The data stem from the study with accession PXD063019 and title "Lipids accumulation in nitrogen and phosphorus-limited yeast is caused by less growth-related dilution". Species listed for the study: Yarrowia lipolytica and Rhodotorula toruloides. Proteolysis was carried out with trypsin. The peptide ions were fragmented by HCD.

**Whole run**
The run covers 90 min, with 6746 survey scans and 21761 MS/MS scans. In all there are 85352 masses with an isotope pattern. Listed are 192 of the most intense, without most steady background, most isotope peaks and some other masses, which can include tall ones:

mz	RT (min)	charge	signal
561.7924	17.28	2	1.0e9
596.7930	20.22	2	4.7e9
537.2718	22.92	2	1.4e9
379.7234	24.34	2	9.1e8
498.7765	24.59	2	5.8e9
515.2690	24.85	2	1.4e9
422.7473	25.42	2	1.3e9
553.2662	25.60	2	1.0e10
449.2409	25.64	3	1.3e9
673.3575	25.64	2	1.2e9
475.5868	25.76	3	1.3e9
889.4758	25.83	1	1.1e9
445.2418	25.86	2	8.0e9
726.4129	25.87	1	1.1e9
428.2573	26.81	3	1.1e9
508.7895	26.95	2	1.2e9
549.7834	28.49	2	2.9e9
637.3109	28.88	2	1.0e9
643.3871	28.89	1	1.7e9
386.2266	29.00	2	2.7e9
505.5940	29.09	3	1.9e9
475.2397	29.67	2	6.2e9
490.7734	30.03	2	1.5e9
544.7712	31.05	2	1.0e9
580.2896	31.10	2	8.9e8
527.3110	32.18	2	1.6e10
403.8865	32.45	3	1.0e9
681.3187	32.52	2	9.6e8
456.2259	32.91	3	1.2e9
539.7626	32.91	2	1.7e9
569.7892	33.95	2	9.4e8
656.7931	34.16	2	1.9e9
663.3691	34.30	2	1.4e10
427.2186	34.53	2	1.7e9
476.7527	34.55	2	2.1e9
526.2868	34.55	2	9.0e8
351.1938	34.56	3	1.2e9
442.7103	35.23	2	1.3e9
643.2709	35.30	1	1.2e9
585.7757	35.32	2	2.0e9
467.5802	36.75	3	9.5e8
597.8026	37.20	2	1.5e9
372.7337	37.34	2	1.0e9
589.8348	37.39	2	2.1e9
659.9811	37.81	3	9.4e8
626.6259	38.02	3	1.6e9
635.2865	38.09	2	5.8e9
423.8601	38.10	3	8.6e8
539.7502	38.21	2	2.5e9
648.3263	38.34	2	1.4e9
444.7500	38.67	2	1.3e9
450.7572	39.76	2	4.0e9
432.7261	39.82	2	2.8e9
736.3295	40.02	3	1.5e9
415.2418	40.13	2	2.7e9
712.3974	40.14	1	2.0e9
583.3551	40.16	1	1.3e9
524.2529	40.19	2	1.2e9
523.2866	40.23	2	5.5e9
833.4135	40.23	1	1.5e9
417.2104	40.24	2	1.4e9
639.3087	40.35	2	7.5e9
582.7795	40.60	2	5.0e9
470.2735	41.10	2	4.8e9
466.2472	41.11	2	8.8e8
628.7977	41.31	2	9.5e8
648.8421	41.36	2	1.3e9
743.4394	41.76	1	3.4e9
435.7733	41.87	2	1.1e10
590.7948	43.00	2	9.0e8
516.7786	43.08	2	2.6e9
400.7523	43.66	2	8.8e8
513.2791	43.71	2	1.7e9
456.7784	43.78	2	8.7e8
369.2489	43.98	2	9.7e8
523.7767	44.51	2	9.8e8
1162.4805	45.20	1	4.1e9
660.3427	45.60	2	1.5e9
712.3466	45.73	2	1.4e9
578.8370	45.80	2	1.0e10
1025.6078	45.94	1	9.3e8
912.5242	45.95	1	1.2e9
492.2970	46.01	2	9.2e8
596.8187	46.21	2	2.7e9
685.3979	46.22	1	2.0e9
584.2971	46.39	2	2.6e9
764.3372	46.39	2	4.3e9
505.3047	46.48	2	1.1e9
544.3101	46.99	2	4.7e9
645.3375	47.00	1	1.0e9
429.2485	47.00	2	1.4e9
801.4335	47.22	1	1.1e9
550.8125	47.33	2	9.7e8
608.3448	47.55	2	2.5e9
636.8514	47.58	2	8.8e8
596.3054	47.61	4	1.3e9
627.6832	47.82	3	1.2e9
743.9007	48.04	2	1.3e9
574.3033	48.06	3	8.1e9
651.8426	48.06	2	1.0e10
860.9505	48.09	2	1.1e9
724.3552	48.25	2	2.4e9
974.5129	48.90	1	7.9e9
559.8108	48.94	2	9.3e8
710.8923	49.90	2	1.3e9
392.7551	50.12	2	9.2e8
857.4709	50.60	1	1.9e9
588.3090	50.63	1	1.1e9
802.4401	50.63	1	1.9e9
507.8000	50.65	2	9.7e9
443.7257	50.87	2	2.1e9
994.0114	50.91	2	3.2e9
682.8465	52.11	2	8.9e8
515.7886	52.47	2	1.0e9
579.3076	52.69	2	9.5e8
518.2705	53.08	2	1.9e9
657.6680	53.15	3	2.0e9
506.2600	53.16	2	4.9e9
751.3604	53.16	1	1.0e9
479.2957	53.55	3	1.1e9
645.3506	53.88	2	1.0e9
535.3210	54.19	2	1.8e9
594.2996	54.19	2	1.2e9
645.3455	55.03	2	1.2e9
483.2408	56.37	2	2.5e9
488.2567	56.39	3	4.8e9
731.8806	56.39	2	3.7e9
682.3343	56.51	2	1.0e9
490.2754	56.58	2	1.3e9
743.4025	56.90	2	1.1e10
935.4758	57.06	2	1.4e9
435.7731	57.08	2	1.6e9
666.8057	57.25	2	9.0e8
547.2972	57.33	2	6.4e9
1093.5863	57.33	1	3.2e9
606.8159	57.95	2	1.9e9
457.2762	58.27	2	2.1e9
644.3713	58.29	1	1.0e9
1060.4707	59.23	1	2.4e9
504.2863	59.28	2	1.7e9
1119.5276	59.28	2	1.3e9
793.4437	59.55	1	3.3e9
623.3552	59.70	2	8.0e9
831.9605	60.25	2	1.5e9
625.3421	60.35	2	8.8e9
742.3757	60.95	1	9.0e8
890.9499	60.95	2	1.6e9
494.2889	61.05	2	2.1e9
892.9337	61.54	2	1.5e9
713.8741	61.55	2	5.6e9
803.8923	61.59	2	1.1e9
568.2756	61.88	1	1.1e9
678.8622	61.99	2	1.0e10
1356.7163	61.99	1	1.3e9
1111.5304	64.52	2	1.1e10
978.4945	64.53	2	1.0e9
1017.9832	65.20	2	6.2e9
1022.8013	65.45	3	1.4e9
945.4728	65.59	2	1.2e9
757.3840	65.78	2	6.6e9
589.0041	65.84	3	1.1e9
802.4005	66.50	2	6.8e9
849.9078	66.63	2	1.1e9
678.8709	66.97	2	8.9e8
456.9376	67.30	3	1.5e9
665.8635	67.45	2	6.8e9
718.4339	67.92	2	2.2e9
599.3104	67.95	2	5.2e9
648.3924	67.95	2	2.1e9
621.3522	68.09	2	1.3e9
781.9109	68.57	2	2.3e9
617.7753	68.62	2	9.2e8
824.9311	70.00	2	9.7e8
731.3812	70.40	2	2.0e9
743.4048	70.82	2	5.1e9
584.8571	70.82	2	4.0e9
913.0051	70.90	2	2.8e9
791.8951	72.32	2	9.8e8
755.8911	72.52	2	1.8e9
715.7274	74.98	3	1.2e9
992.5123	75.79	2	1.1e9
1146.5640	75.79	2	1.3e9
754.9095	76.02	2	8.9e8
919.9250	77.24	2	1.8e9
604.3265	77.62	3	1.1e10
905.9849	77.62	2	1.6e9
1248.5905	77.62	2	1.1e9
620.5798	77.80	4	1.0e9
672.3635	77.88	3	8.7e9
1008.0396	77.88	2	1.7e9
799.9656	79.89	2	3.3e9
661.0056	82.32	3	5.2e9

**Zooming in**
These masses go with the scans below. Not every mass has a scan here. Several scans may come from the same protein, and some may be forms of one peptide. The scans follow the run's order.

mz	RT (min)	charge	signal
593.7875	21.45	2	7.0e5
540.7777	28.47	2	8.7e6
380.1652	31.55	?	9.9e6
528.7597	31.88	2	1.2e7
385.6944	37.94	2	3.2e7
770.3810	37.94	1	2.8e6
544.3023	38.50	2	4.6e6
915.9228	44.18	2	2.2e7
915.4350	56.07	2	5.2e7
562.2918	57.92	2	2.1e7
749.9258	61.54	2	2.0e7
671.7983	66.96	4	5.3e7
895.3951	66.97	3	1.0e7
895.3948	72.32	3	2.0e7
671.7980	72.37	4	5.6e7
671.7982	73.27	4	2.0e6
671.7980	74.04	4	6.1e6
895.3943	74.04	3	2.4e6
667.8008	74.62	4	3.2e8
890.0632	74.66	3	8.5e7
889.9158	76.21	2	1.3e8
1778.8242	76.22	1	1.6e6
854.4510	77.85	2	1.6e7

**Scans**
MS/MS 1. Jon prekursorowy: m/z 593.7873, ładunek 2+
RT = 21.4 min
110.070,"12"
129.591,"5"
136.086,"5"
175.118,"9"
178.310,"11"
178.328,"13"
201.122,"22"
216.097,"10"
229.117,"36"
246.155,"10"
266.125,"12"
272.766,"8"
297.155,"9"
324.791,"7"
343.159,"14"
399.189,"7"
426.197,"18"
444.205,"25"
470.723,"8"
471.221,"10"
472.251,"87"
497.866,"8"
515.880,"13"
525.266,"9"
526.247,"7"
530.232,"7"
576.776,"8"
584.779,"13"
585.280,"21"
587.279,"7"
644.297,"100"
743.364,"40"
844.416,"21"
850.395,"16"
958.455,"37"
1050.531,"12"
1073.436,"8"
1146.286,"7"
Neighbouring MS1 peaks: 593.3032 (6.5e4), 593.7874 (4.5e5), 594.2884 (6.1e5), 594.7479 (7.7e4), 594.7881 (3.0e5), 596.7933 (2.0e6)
Annotated peaks: 175.118 -> y1 | 201.122 -> a2 | 216.097 -> int(NT) | 229.117 -> b2 | 246.155 -> y2 | 343.159 -> b3 | 426.197 -> b4-H2O | 444.205 -> b4 | 470.723 -> y9-H2O++ | 471.221 -> y9-NH3++ | 472.251 -> y4 | 525.266 -> b5-H2O | 526.247 -> b5-NH3 | 584.779 -> precursor-H2O++ | 585.280 -> precursor-NH3++ | 587.279 -> y5 | 644.297 -> y6 | 743.364 -> y7 | 844.416 -> y8 | 958.455 -> y9
Suggested sequence: VENTVGDPEAR (99%)
From: Elongation factor 3 (RHTO0S_07e00760g, A0A061AZA9)

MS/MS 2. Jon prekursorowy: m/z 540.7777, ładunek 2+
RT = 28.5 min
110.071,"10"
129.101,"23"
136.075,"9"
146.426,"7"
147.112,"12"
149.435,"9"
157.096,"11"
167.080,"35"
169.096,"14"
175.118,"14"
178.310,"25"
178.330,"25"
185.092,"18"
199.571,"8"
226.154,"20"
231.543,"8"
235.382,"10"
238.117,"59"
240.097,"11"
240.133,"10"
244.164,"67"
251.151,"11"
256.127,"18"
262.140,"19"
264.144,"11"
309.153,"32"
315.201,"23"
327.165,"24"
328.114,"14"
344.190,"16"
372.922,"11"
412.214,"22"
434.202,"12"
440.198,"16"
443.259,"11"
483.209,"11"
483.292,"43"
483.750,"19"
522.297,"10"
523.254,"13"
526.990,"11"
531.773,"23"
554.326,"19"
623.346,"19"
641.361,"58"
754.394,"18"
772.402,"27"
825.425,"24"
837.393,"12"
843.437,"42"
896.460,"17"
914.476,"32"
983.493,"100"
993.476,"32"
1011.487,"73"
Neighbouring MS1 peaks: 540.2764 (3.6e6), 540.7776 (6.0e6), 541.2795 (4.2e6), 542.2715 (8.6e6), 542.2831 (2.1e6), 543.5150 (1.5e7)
Annotated peaks: 129.101 -> y1-H2O | 147.112 -> y1 | 157.096 -> a2 | 167.080 -> b2-H2O | 169.096 -> int(AP) | 185.092 -> b2 | 226.154 -> y2-H2O | 238.117 -> b3-H2O | 240.133 -> int(APA) | 244.164 -> y2 | 256.127 -> b3 | 309.153 -> b4-H2O | 315.201 -> y3 | 327.165 -> b4 | 440.198 -> b5-H2O | 483.292 -> y5 | 531.773 -> precursor-H2O++ | 554.326 -> y6 | 623.346 -> y7 | 754.394 -> y8 | 825.425 -> y9 | 837.393 -> b10 | 896.460 -> y10 | 983.493 -> y11
Suggested sequence: PSAAMS[-18.0106]APAAPK (45%); alternatively PS[-18.0106]AAMSAPAAPK (10%)
From: Elongation factor 3 (RHTO0S_07e00760g, A0A061AZA9), if the peptide is right

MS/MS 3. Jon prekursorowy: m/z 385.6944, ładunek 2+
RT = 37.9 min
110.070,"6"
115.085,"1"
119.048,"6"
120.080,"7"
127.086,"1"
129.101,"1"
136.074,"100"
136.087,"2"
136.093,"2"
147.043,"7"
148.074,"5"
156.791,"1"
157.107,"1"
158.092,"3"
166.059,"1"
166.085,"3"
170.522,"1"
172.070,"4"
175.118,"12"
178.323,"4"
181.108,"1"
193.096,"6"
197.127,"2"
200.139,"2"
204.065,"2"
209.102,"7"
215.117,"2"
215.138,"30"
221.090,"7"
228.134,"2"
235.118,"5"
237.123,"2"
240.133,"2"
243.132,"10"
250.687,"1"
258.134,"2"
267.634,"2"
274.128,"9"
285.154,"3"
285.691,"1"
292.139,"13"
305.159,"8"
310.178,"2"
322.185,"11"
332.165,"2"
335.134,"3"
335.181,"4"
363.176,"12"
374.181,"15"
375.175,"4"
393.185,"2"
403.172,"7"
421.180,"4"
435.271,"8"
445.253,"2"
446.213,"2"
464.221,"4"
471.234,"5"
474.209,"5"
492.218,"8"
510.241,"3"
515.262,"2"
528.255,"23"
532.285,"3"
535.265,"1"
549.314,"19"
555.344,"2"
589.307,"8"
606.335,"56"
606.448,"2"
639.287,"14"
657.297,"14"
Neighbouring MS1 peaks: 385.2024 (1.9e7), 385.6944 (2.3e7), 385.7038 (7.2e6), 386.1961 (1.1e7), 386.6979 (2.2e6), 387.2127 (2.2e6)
Annotated peaks: 110.070 -> immonium H | 120.080 -> immonium F | 148.074 -> y1-H2O | 166.085 -> y1 | 215.138 -> a2 | 237.123 -> y2 | 243.132 -> b2 | 267.634 -> b5++ | 292.139 -> int(GPH) | 363.176 -> int(GPHA) | 374.181 -> y3 | 421.180 -> int(EGPH) | 471.234 -> y4 | 528.255 -> y5 | 639.287 -> y6-H2O | 657.297 -> y6
Suggested sequence: LEGPHAF (99%)
From: Elongation factor 3 (RHTO0S_07e00760g, A0A061AZA9)

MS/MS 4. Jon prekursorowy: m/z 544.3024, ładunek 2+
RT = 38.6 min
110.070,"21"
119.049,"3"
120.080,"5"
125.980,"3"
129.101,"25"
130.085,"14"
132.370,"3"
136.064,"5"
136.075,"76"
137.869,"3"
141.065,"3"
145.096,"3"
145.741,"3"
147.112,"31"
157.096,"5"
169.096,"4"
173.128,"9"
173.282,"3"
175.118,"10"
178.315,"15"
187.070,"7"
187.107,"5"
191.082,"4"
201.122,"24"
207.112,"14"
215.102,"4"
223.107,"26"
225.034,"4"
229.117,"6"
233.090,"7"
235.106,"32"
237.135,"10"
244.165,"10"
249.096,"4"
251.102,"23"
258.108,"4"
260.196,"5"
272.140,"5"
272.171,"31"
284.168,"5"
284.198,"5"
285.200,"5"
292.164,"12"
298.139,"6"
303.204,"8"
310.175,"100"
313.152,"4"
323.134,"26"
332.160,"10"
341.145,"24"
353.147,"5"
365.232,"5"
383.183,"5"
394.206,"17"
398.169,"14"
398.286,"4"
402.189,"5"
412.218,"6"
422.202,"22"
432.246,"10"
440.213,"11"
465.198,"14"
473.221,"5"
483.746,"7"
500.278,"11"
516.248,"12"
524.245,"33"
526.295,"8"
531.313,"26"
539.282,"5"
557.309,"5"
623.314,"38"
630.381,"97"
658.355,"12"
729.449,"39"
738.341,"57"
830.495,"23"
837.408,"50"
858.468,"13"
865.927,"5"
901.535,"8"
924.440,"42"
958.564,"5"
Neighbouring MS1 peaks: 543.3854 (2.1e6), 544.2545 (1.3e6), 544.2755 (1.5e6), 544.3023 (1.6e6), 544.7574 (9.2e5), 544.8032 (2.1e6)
Annotated peaks: 129.101 -> y1-H2O | 130.085 -> y1-NH3 | 147.112 -> y1 | 187.070 -> b2 | 258.108 -> b3 | 303.204 -> y3 | 341.145 -> b4-H2O | 365.232 -> y7++ | 432.246 -> y4 | 440.213 -> b5-H2O | 531.313 -> y5 | 539.282 -> b6-H2O | 630.381 -> y6 | 729.449 -> y7 | 830.495 -> y8 | 901.535 -> y9 | 958.564 -> y10
Suggested sequence: EGATVVVEGVK (99%)
From: Elongation factor 3 (RHTO0S_07e00760g, A0A061AZA9)

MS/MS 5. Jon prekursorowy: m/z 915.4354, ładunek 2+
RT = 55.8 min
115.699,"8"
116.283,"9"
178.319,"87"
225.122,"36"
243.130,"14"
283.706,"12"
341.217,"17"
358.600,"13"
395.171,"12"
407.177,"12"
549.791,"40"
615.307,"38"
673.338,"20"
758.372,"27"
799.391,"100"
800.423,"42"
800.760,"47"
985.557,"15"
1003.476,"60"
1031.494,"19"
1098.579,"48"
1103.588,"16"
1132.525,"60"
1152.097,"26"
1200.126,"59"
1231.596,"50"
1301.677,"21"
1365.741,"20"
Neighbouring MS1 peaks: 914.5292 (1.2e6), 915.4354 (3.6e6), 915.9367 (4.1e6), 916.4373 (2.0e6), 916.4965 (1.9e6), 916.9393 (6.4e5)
Annotated peaks: 615.307 -> y5 | 799.391 -> y7 | 1003.476 -> y9 | 1132.525 -> y10 | 1231.596 -> y11
Suggested sequence: AIDNGQVEGFPSPDEVR (90%)
From: Elongation factor 3 (RHTO0S_07e00760g, A0A061AZA9)

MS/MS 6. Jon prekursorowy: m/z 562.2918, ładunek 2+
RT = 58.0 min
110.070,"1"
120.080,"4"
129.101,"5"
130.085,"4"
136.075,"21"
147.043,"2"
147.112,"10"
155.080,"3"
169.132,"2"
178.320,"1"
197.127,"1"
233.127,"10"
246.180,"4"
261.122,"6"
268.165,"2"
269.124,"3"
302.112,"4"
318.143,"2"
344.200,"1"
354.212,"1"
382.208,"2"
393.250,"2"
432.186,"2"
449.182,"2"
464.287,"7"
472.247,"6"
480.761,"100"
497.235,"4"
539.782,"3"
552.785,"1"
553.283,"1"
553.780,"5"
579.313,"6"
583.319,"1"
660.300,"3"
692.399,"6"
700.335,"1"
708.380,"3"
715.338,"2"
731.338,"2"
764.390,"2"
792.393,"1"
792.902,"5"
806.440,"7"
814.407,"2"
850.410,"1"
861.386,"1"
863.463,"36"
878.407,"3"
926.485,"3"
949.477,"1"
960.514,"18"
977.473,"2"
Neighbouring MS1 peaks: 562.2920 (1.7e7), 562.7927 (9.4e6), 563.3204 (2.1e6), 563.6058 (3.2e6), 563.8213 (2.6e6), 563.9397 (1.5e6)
Annotated peaks: 120.080 -> immonium F | 129.101 -> y1-H2O | 130.085 -> y1-NH3 | 136.075 -> immonium Y | 147.112 -> y1 | 155.080 -> int(PG) | 233.127 -> a2 | 246.180 -> y2 | 261.122 -> b2 | 269.124 -> int(PGN) | 318.143 -> b3 | 382.208 -> int(PGNL) | 393.250 -> y3 | 432.186 -> b4 | 464.287 -> y4 | 472.247 -> y9-NH3++ | 480.761 -> y9++ | 497.235 -> int(PGNLD) | 553.283 -> precursor-H2O++ | 553.780 -> precursor-NH3++ | 579.313 -> y5 | 660.300 -> b6 | 692.399 -> y6 | 731.338 -> b7 | 806.440 -> y7 | 850.410 -> a8 | 861.386 -> b8-NH3 | 863.463 -> y8 | 878.407 -> b8 | 949.477 -> a9 | 960.514 -> y9 | 977.473 -> b9
Suggested sequence: YPGNLDAFVK (99%)
From: Elongation factor 3 (RHTO0S_07e00760g, A0A061AZA9)

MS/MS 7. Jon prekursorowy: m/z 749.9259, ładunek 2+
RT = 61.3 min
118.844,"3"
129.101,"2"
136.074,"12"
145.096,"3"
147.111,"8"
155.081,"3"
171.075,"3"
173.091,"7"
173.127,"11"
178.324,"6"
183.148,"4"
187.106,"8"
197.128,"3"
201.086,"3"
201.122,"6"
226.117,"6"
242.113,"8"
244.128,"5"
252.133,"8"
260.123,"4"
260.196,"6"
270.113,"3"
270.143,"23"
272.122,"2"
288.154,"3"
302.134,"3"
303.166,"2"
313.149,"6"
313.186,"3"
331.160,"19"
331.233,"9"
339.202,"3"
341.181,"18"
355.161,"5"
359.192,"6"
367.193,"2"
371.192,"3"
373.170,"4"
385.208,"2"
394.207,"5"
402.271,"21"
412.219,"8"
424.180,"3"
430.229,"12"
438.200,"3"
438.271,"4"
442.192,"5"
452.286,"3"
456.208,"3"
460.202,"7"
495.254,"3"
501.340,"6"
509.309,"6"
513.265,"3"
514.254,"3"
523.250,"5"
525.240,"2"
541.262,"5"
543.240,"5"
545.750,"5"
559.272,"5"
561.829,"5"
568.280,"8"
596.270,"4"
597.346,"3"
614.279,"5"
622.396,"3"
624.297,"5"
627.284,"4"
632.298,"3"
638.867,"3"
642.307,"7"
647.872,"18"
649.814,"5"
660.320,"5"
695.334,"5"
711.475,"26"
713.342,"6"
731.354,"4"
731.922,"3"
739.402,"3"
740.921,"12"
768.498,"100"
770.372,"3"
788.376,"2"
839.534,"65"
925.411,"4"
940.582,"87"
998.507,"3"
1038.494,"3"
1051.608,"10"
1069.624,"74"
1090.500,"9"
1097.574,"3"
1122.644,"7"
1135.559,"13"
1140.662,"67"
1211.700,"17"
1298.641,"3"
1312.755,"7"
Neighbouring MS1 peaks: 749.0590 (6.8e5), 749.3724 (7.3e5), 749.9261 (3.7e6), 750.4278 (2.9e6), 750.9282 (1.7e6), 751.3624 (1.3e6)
Annotated peaks: 129.101 -> y1-H2O | 145.096 -> int(TA-CO) | 147.111 -> y1 | 155.081 -> int(GP) | 173.091 -> int(TA) | 187.106 -> b2 | 201.086 -> int(AQ[+0.9840]) | 226.117 -> int(AGP) | 242.113 -> int(STA-H2O) | 244.128 -> int(TAA) | 260.123 -> int(STA) | 260.196 -> y2 | 270.143 -> b3-H2O | 272.122 -> int(AAQ[+0.9840]) | 288.154 -> b3 | 302.134 -> int(AQ[+0.9840]T) | 331.160 -> int(STAA) | 331.233 -> y3 | 339.202 -> int(AGPL) | 341.181 -> b4-H2O | 359.192 -> b4 | 373.170 -> int(TAAQ[+0.9840]) | 402.271 -> y4 | 412.219 -> b5-H2O | 430.229 -> b5 | 452.286 -> int(PLVAA) | 501.340 -> y5 | 541.262 -> b6-H2O | 559.272 -> b6 | 561.829 -> y12-H2O++ | 597.346 -> y13-H2O++ | 642.307 -> b7-H2O | 647.872 -> y14-H2O++ | 660.320 -> b7 | 711.475 -> y7 | 713.342 -> b8-H2O | 731.354 -> b8 | 740.921 -> precursor-H2O++ | 768.498 -> y8 | 770.372 -> b9-H2O | 788.376 -> b9 | 839.534 -> y9 | 940.582 -> y10 | 998.507 -> b11 | 1051.608 -> y11-H2O | 1069.624 -> y11 | 1097.574 -> b12 | 1122.644 -> y12-H2O | 1140.662 -> y12 | 1211.700 -> y13 | 1312.755 -> y14
Suggested sequence: VSTAAQ[+0.9840]TAGPLVAAIK (99%)
From: Elongation factor 3 (RHTO0S_07e00760g, A0A061AZA9)

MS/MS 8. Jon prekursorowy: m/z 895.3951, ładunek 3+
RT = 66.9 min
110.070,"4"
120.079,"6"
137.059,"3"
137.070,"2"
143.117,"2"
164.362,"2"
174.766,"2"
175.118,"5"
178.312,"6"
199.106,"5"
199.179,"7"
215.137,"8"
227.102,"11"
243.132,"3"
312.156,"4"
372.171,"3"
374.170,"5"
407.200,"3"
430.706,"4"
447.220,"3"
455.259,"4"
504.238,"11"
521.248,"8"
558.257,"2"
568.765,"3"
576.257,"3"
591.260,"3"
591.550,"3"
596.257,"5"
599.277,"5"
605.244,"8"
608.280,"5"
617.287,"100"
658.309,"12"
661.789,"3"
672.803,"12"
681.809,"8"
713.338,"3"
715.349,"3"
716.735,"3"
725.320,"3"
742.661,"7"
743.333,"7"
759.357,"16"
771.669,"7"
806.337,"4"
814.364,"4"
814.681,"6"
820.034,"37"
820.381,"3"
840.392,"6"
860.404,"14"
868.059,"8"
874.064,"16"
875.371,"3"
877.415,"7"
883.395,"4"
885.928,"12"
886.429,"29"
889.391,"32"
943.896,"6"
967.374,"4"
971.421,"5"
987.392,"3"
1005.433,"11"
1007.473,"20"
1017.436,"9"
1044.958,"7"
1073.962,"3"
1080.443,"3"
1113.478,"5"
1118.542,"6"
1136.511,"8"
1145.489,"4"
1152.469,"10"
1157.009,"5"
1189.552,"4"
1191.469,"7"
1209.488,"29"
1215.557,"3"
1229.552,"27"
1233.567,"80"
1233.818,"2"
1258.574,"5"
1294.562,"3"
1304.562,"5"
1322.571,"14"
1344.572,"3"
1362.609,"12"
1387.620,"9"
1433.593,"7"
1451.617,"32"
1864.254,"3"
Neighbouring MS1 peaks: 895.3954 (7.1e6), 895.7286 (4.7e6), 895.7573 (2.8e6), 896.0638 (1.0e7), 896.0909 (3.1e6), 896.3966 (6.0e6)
Annotated peaks: 110.070 -> immonium H | 120.079 -> immonium F | 175.118 -> y1 | 199.106 -> int(EP-CO) | 215.137 -> a2 | 227.102 -> int(EP) | 243.132 -> b2 | 372.171 -> b3 | 374.170 -> int(PEF) | 407.200 -> y3 | 430.706 -> y7++ | 447.220 -> int(FGLE) | 504.238 -> y8++ | 521.248 -> y4 | 568.765 -> y9++ | 596.257 -> b5 | 605.244 -> b10++ | 608.280 -> y10-H2O++ | 617.287 -> y10++ | 658.309 -> y5 | 661.789 -> b11++ | 672.803 -> y11-H2O++ | 681.809 -> y11++ | 725.320 -> b6-H2O | 743.333 -> b6 | 759.357 -> y6 | 771.669 -> y19+++ | 840.392 -> y14++ | 860.404 -> y7 | 874.064 -> precursor-CH4SO+++ | 889.391 -> precursor-H2O+++ | 971.421 -> y16++ | 987.392 -> b8-H2O | 1007.473 -> y8 | 1044.958 -> y17++ | 1113.478 -> y18++ | 1136.511 -> y9 | 1145.489 -> b10-CH4SO | 1152.469 -> b9 | 1157.009 -> y19++ | 1191.469 -> b10-H2O | 1209.488 -> b10 | 1215.557 -> y10-H2O | 1233.567 -> y10 | 1258.574 -> b11-CH4SO | 1304.562 -> b11-H2O | 1322.571 -> b11 | 1362.609 -> y11 | 1387.620 -> b12-CH4SO | 1433.593 -> b12-H2O | 1451.617 -> b12
Suggested sequence: EIESHFM[+15.9949]DFGLEPEFTTHNTMR (99%)
From: Elongation factor 3 (RHTO0S_07e00760g, A0A061AZA9)

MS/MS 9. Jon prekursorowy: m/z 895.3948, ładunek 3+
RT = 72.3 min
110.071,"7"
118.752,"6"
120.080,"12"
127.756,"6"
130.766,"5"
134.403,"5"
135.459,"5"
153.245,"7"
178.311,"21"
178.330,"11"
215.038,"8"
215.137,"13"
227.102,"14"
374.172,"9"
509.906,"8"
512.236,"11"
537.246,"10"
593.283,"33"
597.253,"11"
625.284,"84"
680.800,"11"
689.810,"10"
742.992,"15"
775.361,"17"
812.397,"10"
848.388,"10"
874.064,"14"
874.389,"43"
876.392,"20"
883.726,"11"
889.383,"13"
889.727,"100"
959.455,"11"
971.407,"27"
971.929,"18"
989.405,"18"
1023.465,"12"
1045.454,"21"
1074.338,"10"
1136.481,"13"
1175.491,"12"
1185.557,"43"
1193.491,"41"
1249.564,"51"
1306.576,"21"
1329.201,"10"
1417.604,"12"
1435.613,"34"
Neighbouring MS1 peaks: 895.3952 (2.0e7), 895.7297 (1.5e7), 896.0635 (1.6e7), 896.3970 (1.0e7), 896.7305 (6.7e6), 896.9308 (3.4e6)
Annotated peaks: 110.071 -> immonium H | 120.080 -> immonium F | 215.137 -> a2 | 227.102 -> int(EP) | 374.172 -> int(PEF) | 512.236 -> y8++ | 537.246 -> y4 | 593.283 -> y10-CH4SO++ | 597.253 -> b10++ | 625.284 -> y10++ | 680.800 -> y11-H2O++ | 689.810 -> y11++ | 775.361 -> y6 | 812.397 -> y7-CH4SO | 848.388 -> y14++ | 874.064 -> precursor-CH4SO+++ | 874.389 -> b7 | 876.392 -> y7 | 889.383 -> precursor-H2O+++ | 889.727 -> precursor-NH3+++ | 971.407 -> b8-H2O | 989.405 -> b8 | 1023.465 -> y8 | 1136.481 -> b9 | 1175.491 -> b10-H2O | 1185.557 -> y10-CH4SO | 1193.491 -> b10 | 1249.564 -> y10 | 1306.576 -> b11 | 1417.604 -> b12-H2O | 1435.613 -> b12
Suggested sequence: EIESHFMDFGLEPEFTTHNTM[+15.9949]R (90%)
From: Elongation factor 3 (RHTO0S_07e00760g, A0A061AZA9)

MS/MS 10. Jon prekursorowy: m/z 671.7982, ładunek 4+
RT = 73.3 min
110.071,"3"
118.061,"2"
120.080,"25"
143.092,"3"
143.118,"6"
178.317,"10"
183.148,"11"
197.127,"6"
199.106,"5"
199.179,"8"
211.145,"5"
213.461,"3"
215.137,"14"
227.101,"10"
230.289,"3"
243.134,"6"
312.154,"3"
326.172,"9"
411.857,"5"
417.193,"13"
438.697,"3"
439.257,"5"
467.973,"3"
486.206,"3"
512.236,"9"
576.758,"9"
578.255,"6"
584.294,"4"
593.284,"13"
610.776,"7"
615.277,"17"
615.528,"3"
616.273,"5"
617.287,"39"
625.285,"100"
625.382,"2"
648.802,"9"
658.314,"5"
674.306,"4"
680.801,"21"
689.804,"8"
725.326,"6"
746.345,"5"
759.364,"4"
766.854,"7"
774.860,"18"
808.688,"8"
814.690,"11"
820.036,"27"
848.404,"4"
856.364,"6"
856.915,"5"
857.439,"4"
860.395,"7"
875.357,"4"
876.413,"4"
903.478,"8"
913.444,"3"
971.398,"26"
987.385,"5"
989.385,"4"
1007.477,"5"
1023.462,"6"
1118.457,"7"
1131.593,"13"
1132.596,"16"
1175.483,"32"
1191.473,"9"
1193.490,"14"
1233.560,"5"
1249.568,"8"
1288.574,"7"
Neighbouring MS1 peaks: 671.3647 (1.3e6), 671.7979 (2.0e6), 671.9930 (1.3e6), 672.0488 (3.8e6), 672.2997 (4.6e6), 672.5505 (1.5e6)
The same neutral mass as scan 9, in a different charge state. Shared peaks include scan 9's b8, b10, y8, y8++, y10, y10++, y11++ and y14++.
Annotated peaks: 110.071 -> immonium H | 120.080 -> immonium F | 199.106 -> int(EP-CO) | 215.137 -> a2 | 227.101 -> int(EP) | 243.134 -> b2 | 417.193 -> y10+++ | 438.697 -> y7++ | 486.206 -> b8-H2O++ | 512.236 -> y8++ | 576.758 -> y9++ | 578.255 -> b5-H2O | 593.284 -> y10-CH4SO++ | 616.273 -> y10-H2O++ | 625.285 -> y10++ | 674.306 -> y5 | 680.801 -> y11-H2O++ | 689.804 -> y11++ | 725.326 -> b6-H2O | 746.345 -> y12++ | 766.854 -> b13++ | 774.860 -> y13++ | 814.690 -> y20+++ | 848.404 -> y14++ | 856.364 -> b7-H2O | 876.413 -> y7 | 971.398 -> b8-H2O | 989.385 -> b8 | 1023.462 -> y8 | 1118.457 -> b9-H2O | 1175.483 -> b10-H2O | 1193.490 -> b10 | 1249.568 -> y10 | 1288.574 -> b11-H2O
Suggested sequence: EIESHFMDFGLEPEFTTHNTM[+15.9949]R (90%)
From: Elongation factor 3 (RHTO0S_07e00760g, A0A061AZA9)

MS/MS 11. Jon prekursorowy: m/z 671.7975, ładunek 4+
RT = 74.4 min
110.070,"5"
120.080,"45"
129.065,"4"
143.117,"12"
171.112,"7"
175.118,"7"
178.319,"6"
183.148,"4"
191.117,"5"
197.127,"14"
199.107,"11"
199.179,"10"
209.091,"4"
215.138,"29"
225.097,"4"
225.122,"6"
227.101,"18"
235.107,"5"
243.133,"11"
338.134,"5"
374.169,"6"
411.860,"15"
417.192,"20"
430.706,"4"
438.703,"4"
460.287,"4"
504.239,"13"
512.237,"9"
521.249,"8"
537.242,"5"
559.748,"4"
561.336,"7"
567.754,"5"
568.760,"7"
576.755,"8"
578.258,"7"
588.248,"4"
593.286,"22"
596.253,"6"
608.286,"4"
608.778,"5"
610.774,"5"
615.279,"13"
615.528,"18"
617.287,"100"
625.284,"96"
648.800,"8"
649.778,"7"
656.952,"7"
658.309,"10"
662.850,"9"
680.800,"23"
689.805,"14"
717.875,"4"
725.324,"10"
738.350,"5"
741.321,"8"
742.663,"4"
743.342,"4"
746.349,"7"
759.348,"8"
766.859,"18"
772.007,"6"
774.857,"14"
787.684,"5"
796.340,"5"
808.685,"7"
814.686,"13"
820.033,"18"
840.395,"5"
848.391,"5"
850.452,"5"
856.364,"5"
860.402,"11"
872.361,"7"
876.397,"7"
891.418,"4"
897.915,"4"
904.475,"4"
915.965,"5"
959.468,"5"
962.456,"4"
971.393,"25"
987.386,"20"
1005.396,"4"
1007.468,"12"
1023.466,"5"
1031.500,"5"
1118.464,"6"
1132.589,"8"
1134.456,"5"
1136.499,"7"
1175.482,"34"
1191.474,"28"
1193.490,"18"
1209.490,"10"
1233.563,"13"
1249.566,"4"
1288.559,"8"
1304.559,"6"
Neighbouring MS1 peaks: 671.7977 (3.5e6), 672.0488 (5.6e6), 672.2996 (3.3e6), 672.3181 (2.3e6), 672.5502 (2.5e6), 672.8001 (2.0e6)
Same neutral mass as scan 8, in a different charge state, but 8 min later. The peaks in common include that scan's y7, y7++, y8, y8++, y9++, y10, y10++ and y14++.
Annotated peaks: 110.070 -> immonium H | 120.080 -> immonium F | 143.117 -> int(GL-CO) | 171.112 -> int(GL) | 175.118 -> y1 | 199.107 -> int(EP-CO) | 209.091 -> int(EP-H2O) | 215.138 -> a2 | 225.097 -> int(SH) | 225.122 -> b2-H2O | 227.101 -> int(EP) | 243.133 -> b2 | 374.169 -> int(PEF) | 411.860 -> y10+++ | 430.706 -> y7++ | 504.239 -> y8++ | 521.249 -> y4 | 559.748 -> y9-H2O++ | 568.760 -> y9++ | 578.258 -> b5-H2O | 608.286 -> y10-H2O++ | 608.778 -> y10-NH3++ | 617.287 -> y10++ | 658.309 -> y5 | 725.324 -> b6-H2O | 738.350 -> y12++ | 742.663 -> y18+++ | 743.342 -> b6 | 759.348 -> y6 | 766.859 -> y13++ | 814.686 -> y20+++ | 840.395 -> y14++ | 860.402 -> y7 | 872.361 -> b7-H2O | 897.915 -> y15++ | 987.386 -> b8-H2O | 1005.396 -> b8 | 1007.468 -> y8 | 1134.456 -> b9-H2O | 1191.474 -> b10-H2O | 1209.490 -> b10 | 1233.563 -> y10 | 1304.559 -> b11-H2O
Suggested sequence: EIESHFM[+15.9949]DFGLEPEFTTHNTMR (99%)
From: Elongation factor 3 (RHTO0S_07e00760g, A0A061AZA9)

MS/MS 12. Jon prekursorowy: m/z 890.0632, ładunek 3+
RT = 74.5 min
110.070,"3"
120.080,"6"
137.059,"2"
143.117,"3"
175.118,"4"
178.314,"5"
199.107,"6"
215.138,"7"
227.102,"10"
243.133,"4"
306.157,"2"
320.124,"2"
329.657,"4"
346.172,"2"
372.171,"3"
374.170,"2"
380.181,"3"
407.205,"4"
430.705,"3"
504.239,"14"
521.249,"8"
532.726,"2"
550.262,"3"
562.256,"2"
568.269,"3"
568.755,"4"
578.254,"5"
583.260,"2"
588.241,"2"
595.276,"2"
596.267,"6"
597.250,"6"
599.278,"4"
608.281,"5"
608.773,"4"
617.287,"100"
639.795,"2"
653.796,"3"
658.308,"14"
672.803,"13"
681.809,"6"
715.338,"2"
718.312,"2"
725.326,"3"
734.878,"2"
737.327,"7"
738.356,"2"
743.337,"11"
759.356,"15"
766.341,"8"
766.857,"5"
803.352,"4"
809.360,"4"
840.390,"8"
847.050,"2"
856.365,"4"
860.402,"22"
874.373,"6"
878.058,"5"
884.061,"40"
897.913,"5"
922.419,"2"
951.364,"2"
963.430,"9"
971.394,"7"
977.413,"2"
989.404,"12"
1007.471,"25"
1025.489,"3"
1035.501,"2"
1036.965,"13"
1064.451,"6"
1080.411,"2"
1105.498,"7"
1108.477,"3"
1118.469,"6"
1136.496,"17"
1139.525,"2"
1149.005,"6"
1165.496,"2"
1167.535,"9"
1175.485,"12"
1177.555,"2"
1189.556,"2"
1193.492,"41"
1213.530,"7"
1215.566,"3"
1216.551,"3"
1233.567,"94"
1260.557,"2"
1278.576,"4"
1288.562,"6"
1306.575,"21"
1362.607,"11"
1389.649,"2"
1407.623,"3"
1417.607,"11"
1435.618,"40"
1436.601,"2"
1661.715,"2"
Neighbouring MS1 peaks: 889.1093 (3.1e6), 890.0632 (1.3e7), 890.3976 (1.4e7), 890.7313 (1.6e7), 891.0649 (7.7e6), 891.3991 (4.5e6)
Relative to scan 11, the neutral mass is about 15.99 Da lighter. The peaks in common include that scan's y8++, y9++, y10, y10++, y12++, y13++, y14++ and y15++. Moved by the same mass, divided by the ion's charge: that scan's b8 to 989.404, b10 to 1193.492, y20+++ to 809.360.
Annotated peaks: 110.070 -> immonium H | 120.080 -> immonium F | 175.118 -> y1 | 199.107 -> int(EP-CO) | 215.138 -> a2 | 227.102 -> int(EP) | 243.133 -> b2 | 306.157 -> y2 | 320.124 -> int(DFG) | 329.657 -> y5++ | 372.171 -> b3 | 374.170 -> int(PEF) | 380.181 -> y6++ | 407.205 -> y3 | 430.705 -> y7++ | 504.239 -> y8++ | 521.249 -> y4 | 568.269 -> a5 | 568.755 -> y9++ | 578.254 -> b5-H2O | 588.241 -> b10-H2O++ | 596.267 -> b5 | 597.250 -> b10++ | 608.281 -> y10-H2O++ | 608.773 -> y10-NH3++ | 617.287 -> y10++ | 653.796 -> b11++ | 658.308 -> y5 | 672.803 -> y11-H2O++ | 681.809 -> y11++ | 715.338 -> a6 | 718.312 -> b12++ | 725.326 -> b6-H2O | 738.356 -> y12++ | 743.337 -> b6 | 759.356 -> y6 | 766.341 -> y19+++ | 766.857 -> y13++ | 809.360 -> y20+++ | 840.390 -> y14++ | 847.050 -> y21+++ | 856.365 -> b7-H2O | 860.402 -> y7 | 874.373 -> b7 | 884.061 -> precursor-H2O+++ | 897.913 -> y15++ | 963.430 -> y16++ | 971.394 -> b8-H2O | 989.404 -> b8 | 1007.471 -> y8 | 1036.965 -> y17++ | 1105.498 -> y18++ | 1118.469 -> b9-H2O | 1149.005 -> y19++ | 1165.496 -> a10 | 1175.485 -> b10-H2O | 1193.492 -> b10 | 1213.530 -> y20++ | 1215.566 -> y10-H2O | 1216.551 -> y10-NH3 | 1233.567 -> y10 | 1278.576 -> a11 | 1288.562 -> b11-H2O | 1306.575 -> b11 | 1362.607 -> y11 | 1407.623 -> a12 | 1417.607 -> b12-H2O | 1435.618 -> b12 | 1661.715 -> b14
Suggested sequence: EIESHFMDFGLEPEFTTHNTMR (99%)
From: Elongation factor 3 (RHTO0S_07e00760g, A0A061AZA9)

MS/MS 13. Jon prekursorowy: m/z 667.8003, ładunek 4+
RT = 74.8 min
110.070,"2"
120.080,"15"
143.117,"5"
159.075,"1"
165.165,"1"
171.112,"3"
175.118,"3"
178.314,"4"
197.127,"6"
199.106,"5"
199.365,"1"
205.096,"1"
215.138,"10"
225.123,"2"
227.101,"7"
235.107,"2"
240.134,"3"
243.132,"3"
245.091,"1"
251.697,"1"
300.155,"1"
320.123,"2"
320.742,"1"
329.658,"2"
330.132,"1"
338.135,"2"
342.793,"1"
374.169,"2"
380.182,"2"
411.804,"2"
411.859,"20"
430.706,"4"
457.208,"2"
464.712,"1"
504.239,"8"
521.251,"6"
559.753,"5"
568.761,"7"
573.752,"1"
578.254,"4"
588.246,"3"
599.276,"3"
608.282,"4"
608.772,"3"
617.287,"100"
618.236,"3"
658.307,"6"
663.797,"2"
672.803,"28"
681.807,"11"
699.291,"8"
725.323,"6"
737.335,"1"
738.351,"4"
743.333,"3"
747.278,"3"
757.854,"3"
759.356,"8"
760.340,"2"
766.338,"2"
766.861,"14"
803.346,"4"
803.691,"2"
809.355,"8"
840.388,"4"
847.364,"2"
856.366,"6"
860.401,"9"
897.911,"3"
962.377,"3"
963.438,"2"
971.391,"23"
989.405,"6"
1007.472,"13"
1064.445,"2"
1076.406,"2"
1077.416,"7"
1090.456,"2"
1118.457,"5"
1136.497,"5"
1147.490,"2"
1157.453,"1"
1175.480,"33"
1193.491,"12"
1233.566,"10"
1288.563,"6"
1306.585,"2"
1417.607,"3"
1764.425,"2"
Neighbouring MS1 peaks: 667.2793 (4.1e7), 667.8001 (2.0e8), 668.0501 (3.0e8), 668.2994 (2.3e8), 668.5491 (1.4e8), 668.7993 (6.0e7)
The same neutral mass as scan 12, in a different charge state and at about the same time. Recurring here: scan 12's y11++, y12++, y13++, y14++, y15++, y16++, y19+++ and y20+++.
Annotated peaks: 110.070 -> immonium H | 120.080 -> immonium F | 143.117 -> int(GL-CO) | 171.112 -> int(GL) | 175.118 -> y1 | 199.106 -> int(EP-CO) | 205.096 -> int(FG) | 215.138 -> a2 | 225.123 -> b2-H2O | 227.101 -> int(EP) | 243.132 -> b2 | 300.155 -> int(GLE) | 320.123 -> int(DFG) | 329.658 -> y5++ | 374.169 -> int(PEF) | 380.182 -> y6++ | 411.859 -> y10+++ | 430.706 -> y7++ | 504.239 -> y8++ | 521.251 -> y4 | 559.753 -> y9-H2O++ | 568.761 -> y9++ | 578.254 -> b5-H2O | 588.246 -> b10-H2O++ | 608.282 -> y10-H2O++ | 608.772 -> y10-NH3++ | 617.287 -> y10++ | 658.307 -> y5 | 672.803 -> y11-H2O++ | 681.807 -> y11++ | 725.323 -> b6-H2O | 737.335 -> y18+++ | 738.351 -> y12++ | 743.333 -> b6 | 757.854 -> y13-H2O++ | 759.356 -> y6 | 766.338 -> y19+++ | 766.861 -> y13++ | 809.355 -> y20+++ | 840.388 -> y14++ | 856.366 -> b7-H2O | 860.401 -> y7 | 897.911 -> y15++ | 963.438 -> y16++ | 971.391 -> b8-H2O | 989.405 -> b8 | 1007.472 -> y8 | 1118.457 -> b9-H2O | 1136.497 -> y9 | 1175.480 -> b10-H2O | 1193.491 -> b10 | 1233.566 -> y10 | 1288.563 -> b11-H2O | 1306.585 -> b11 | 1417.607 -> b12-H2O
Suggested sequence: EIESHFMDFGLEPEFTTHNTMR (99%)
From: Elongation factor 3 (RHTO0S_07e00760g, A0A061AZA9)

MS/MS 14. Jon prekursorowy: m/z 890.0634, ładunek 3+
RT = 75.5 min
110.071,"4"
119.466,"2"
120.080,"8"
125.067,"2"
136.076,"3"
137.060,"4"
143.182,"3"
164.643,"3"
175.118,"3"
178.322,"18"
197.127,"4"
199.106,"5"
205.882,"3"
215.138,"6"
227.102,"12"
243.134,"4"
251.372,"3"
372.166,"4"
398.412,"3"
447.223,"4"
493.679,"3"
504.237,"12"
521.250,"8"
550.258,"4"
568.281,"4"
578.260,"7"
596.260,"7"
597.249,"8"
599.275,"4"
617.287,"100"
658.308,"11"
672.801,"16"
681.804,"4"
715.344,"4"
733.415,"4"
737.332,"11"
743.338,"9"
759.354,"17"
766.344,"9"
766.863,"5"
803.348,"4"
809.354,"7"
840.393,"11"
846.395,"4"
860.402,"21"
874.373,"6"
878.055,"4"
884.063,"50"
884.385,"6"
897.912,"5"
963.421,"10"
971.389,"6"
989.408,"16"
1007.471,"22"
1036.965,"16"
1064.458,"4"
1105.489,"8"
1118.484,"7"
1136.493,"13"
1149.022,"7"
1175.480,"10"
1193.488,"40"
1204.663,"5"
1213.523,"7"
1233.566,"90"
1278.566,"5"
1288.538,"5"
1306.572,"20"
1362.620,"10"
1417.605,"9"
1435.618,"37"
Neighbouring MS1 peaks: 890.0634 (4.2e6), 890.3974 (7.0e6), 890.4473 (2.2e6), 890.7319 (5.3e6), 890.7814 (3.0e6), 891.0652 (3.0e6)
The same precursor as scan 12. Shared peaks include that scan's y15++, y16++, y17++, y18++, y19++, y19+++, y20++ and y20+++.
Annotated peaks: 110.071 -> immonium H | 120.080 -> immonium F | 175.118 -> y1 | 199.106 -> int(EP-CO) | 215.138 -> a2 | 227.102 -> int(EP) | 243.134 -> b2 | 372.166 -> b6++ | 447.223 -> int(FGLE) | 504.237 -> y8++ | 521.250 -> y4 | 578.260 -> b5-H2O | 596.260 -> b5 | 597.249 -> b10++ | 617.287 -> y10++ | 658.308 -> y5 | 672.801 -> y11-H2O++ | 681.804 -> y11++ | 715.344 -> a6 | 743.338 -> b6 | 759.354 -> y6 | 766.344 -> y19+++ | 766.863 -> y13++ | 809.354 -> y20+++ | 840.393 -> y14++ | 860.402 -> y7 | 874.373 -> b7 | 884.063 -> precursor-H2O+++ | 884.385 -> precursor-NH3+++ | 897.912 -> y15++ | 963.421 -> y16++ | 971.389 -> b8-H2O | 989.408 -> b8 | 1007.471 -> y8 | 1036.965 -> y17++ | 1105.489 -> y18++ | 1136.493 -> b9 | 1149.022 -> y19++ | 1175.480 -> b10-H2O | 1193.488 -> b10 | 1213.523 -> y20++ | 1233.566 -> y10 | 1306.572 -> b11 | 1362.620 -> y11 | 1417.605 -> b12-H2O | 1435.618 -> b12
Suggested sequence: EIESHFMDFGLEPEFTTHNTMR (99%)
From: Elongation factor 3 (RHTO0S_07e00760g, A0A061AZA9)

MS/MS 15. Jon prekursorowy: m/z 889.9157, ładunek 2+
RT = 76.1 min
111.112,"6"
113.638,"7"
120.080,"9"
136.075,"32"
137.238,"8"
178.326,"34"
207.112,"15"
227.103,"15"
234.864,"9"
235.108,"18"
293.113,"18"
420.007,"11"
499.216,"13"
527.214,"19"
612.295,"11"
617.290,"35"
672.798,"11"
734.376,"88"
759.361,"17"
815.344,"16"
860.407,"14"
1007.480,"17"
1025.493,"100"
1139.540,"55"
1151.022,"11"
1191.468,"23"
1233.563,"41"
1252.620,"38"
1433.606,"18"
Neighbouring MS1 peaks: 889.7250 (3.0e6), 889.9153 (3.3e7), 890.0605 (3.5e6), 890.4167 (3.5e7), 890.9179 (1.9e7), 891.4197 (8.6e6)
Annotated peaks: 120.080 -> immonium F | 136.075 -> immonium Y | 207.112 -> a2 | 235.108 -> b2 | 293.113 -> int(YE) | 499.216 -> a4 | 527.214 -> b4 | 1007.480 -> y8-H2O | 1025.493 -> y8 | 1139.540 -> y9 | 1252.620 -> y10
Suggested sequence: AYYELNPLEDYNFK (90%)
From: Elongation factor 3 (RHTO0S_07e00760g, A0A061AZA9)

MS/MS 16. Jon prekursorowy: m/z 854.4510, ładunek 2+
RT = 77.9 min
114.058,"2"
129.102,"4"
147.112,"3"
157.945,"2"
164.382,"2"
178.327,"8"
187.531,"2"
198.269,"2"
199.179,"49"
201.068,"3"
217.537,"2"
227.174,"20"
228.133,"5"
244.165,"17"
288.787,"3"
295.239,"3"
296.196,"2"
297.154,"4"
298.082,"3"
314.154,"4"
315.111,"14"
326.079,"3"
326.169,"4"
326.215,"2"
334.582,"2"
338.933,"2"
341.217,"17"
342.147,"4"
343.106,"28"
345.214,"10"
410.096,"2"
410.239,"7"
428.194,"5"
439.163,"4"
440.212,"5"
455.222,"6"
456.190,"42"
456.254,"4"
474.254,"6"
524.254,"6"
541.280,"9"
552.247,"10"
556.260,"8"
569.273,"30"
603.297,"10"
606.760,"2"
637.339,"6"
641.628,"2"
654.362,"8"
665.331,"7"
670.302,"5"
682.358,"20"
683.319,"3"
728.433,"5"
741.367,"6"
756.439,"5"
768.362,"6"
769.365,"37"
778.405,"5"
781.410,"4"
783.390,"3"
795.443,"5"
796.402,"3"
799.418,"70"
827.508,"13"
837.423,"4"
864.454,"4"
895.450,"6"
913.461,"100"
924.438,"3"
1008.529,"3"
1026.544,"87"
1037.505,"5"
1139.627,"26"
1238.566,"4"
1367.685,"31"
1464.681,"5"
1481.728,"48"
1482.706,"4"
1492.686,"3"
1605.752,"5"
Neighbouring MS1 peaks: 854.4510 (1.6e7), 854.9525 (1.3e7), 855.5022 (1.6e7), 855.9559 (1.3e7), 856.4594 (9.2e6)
Annotated peaks: 129.102 -> y1-H2O | 147.112 -> y1 | 199.179 -> a2 | 227.174 -> b2 | 228.133 -> int(IN) | 244.165 -> y2 | 314.154 -> int(C[+125.0477]L-CO) | 315.111 -> int(NC[+125.0477]-CO) | 326.169 -> int(PVE) | 341.217 -> b3 | 342.147 -> int(C[+125.0477]L) | 343.106 -> int(NC[+125.0477]) | 345.214 -> y3 | 440.212 -> int(NPVE) | 456.190 -> int(INC[+125.0477]) | 474.254 -> y4 | 541.280 -> a4 | 552.247 -> b4-NH3 | 556.260 -> int(PVEET) | 569.273 -> b4 | 603.297 -> y5 | 654.362 -> a5 | 665.331 -> b5-NH3 | 682.358 -> b5 | 741.367 -> y12++ | 781.410 -> y7-H2O | 795.443 -> b6 | 799.418 -> y7 | 895.450 -> y8-H2O | 913.461 -> y8 | 1008.529 -> y9-H2O | 1026.544 -> y9 | 1139.627 -> y10 | 1367.685 -> y11 | 1481.728 -> y12
Suggested sequence: LINC[+125.0477]LINPVEETPK (99%)
From: Elongation factor 3 (RHTO0S_07e00760g, A0A061AZA9)

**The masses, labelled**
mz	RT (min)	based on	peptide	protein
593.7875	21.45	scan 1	VENTVGDPEAR	Elongation factor 3 (A0A061AZA9)
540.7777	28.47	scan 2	PSAAMS[-18.0106]APAAPK (only a guess)	Elongation factor 3 (A0A061AZA9), if the peptide is right
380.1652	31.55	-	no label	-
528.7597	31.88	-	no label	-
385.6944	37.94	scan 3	LEGPHAF	Elongation factor 3 (A0A061AZA9)
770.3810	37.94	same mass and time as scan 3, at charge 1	LEGPHAF	Elongation factor 3 (A0A061AZA9)
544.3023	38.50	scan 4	EGATVVVEGVK	Elongation factor 3 (A0A061AZA9)
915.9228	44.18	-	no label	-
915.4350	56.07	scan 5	AIDNGQVEGFPSPDEVR	Elongation factor 3 (A0A061AZA9)
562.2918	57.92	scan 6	YPGNLDAFVK	Elongation factor 3 (A0A061AZA9)
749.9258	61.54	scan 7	VSTAAQ[+0.9840]TAGPLVAAIK	Elongation factor 3 (A0A061AZA9)
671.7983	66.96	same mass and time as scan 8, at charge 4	EIESHFM[+15.9949]DFGLEPEFTTHNTMR	Elongation factor 3 (A0A061AZA9)
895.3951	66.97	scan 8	EIESHFM[+15.9949]DFGLEPEFTTHNTMR	Elongation factor 3 (A0A061AZA9)
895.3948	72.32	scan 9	EIESHFMDFGLEPEFTTHNTM[+15.9949]R	Elongation factor 3 (A0A061AZA9)
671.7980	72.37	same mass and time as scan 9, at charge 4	EIESHFMDFGLEPEFTTHNTM[+15.9949]R	Elongation factor 3 (A0A061AZA9)
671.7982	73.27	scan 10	EIESHFMDFGLEPEFTTHNTM[+15.9949]R	Elongation factor 3 (A0A061AZA9)
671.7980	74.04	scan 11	EIESHFM[+15.9949]DFGLEPEFTTHNTMR	Elongation factor 3 (A0A061AZA9)
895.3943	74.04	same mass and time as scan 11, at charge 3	EIESHFM[+15.9949]DFGLEPEFTTHNTMR	Elongation factor 3 (A0A061AZA9)
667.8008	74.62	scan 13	EIESHFMDFGLEPEFTTHNTMR	Elongation factor 3 (A0A061AZA9)
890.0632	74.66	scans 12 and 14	EIESHFMDFGLEPEFTTHNTMR	Elongation factor 3 (A0A061AZA9)
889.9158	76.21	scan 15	AYYELNPLEDYNFK	Elongation factor 3 (A0A061AZA9)
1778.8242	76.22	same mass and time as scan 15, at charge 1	AYYELNPLEDYNFK	Elongation factor 3 (A0A061AZA9)
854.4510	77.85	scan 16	LINC[+125.0477]LINPVEETPK	Elongation factor 3 (A0A061AZA9)

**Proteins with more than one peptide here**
- Scans 1, 3, 4, 5, 6, 7, 8, 9, 10, 11, 12, 13, 14, 15 and 16: 9 peptides of Elongation factor 3 (RHTO0S_07e00760g, A0A061AZA9). These scans cover residues 62-68, 240-253, 325-335, 363-378, 510-526, 659-668, 675-688, 826-836 and 904-925 of its 1073 residues. Scan 2 may belong here too.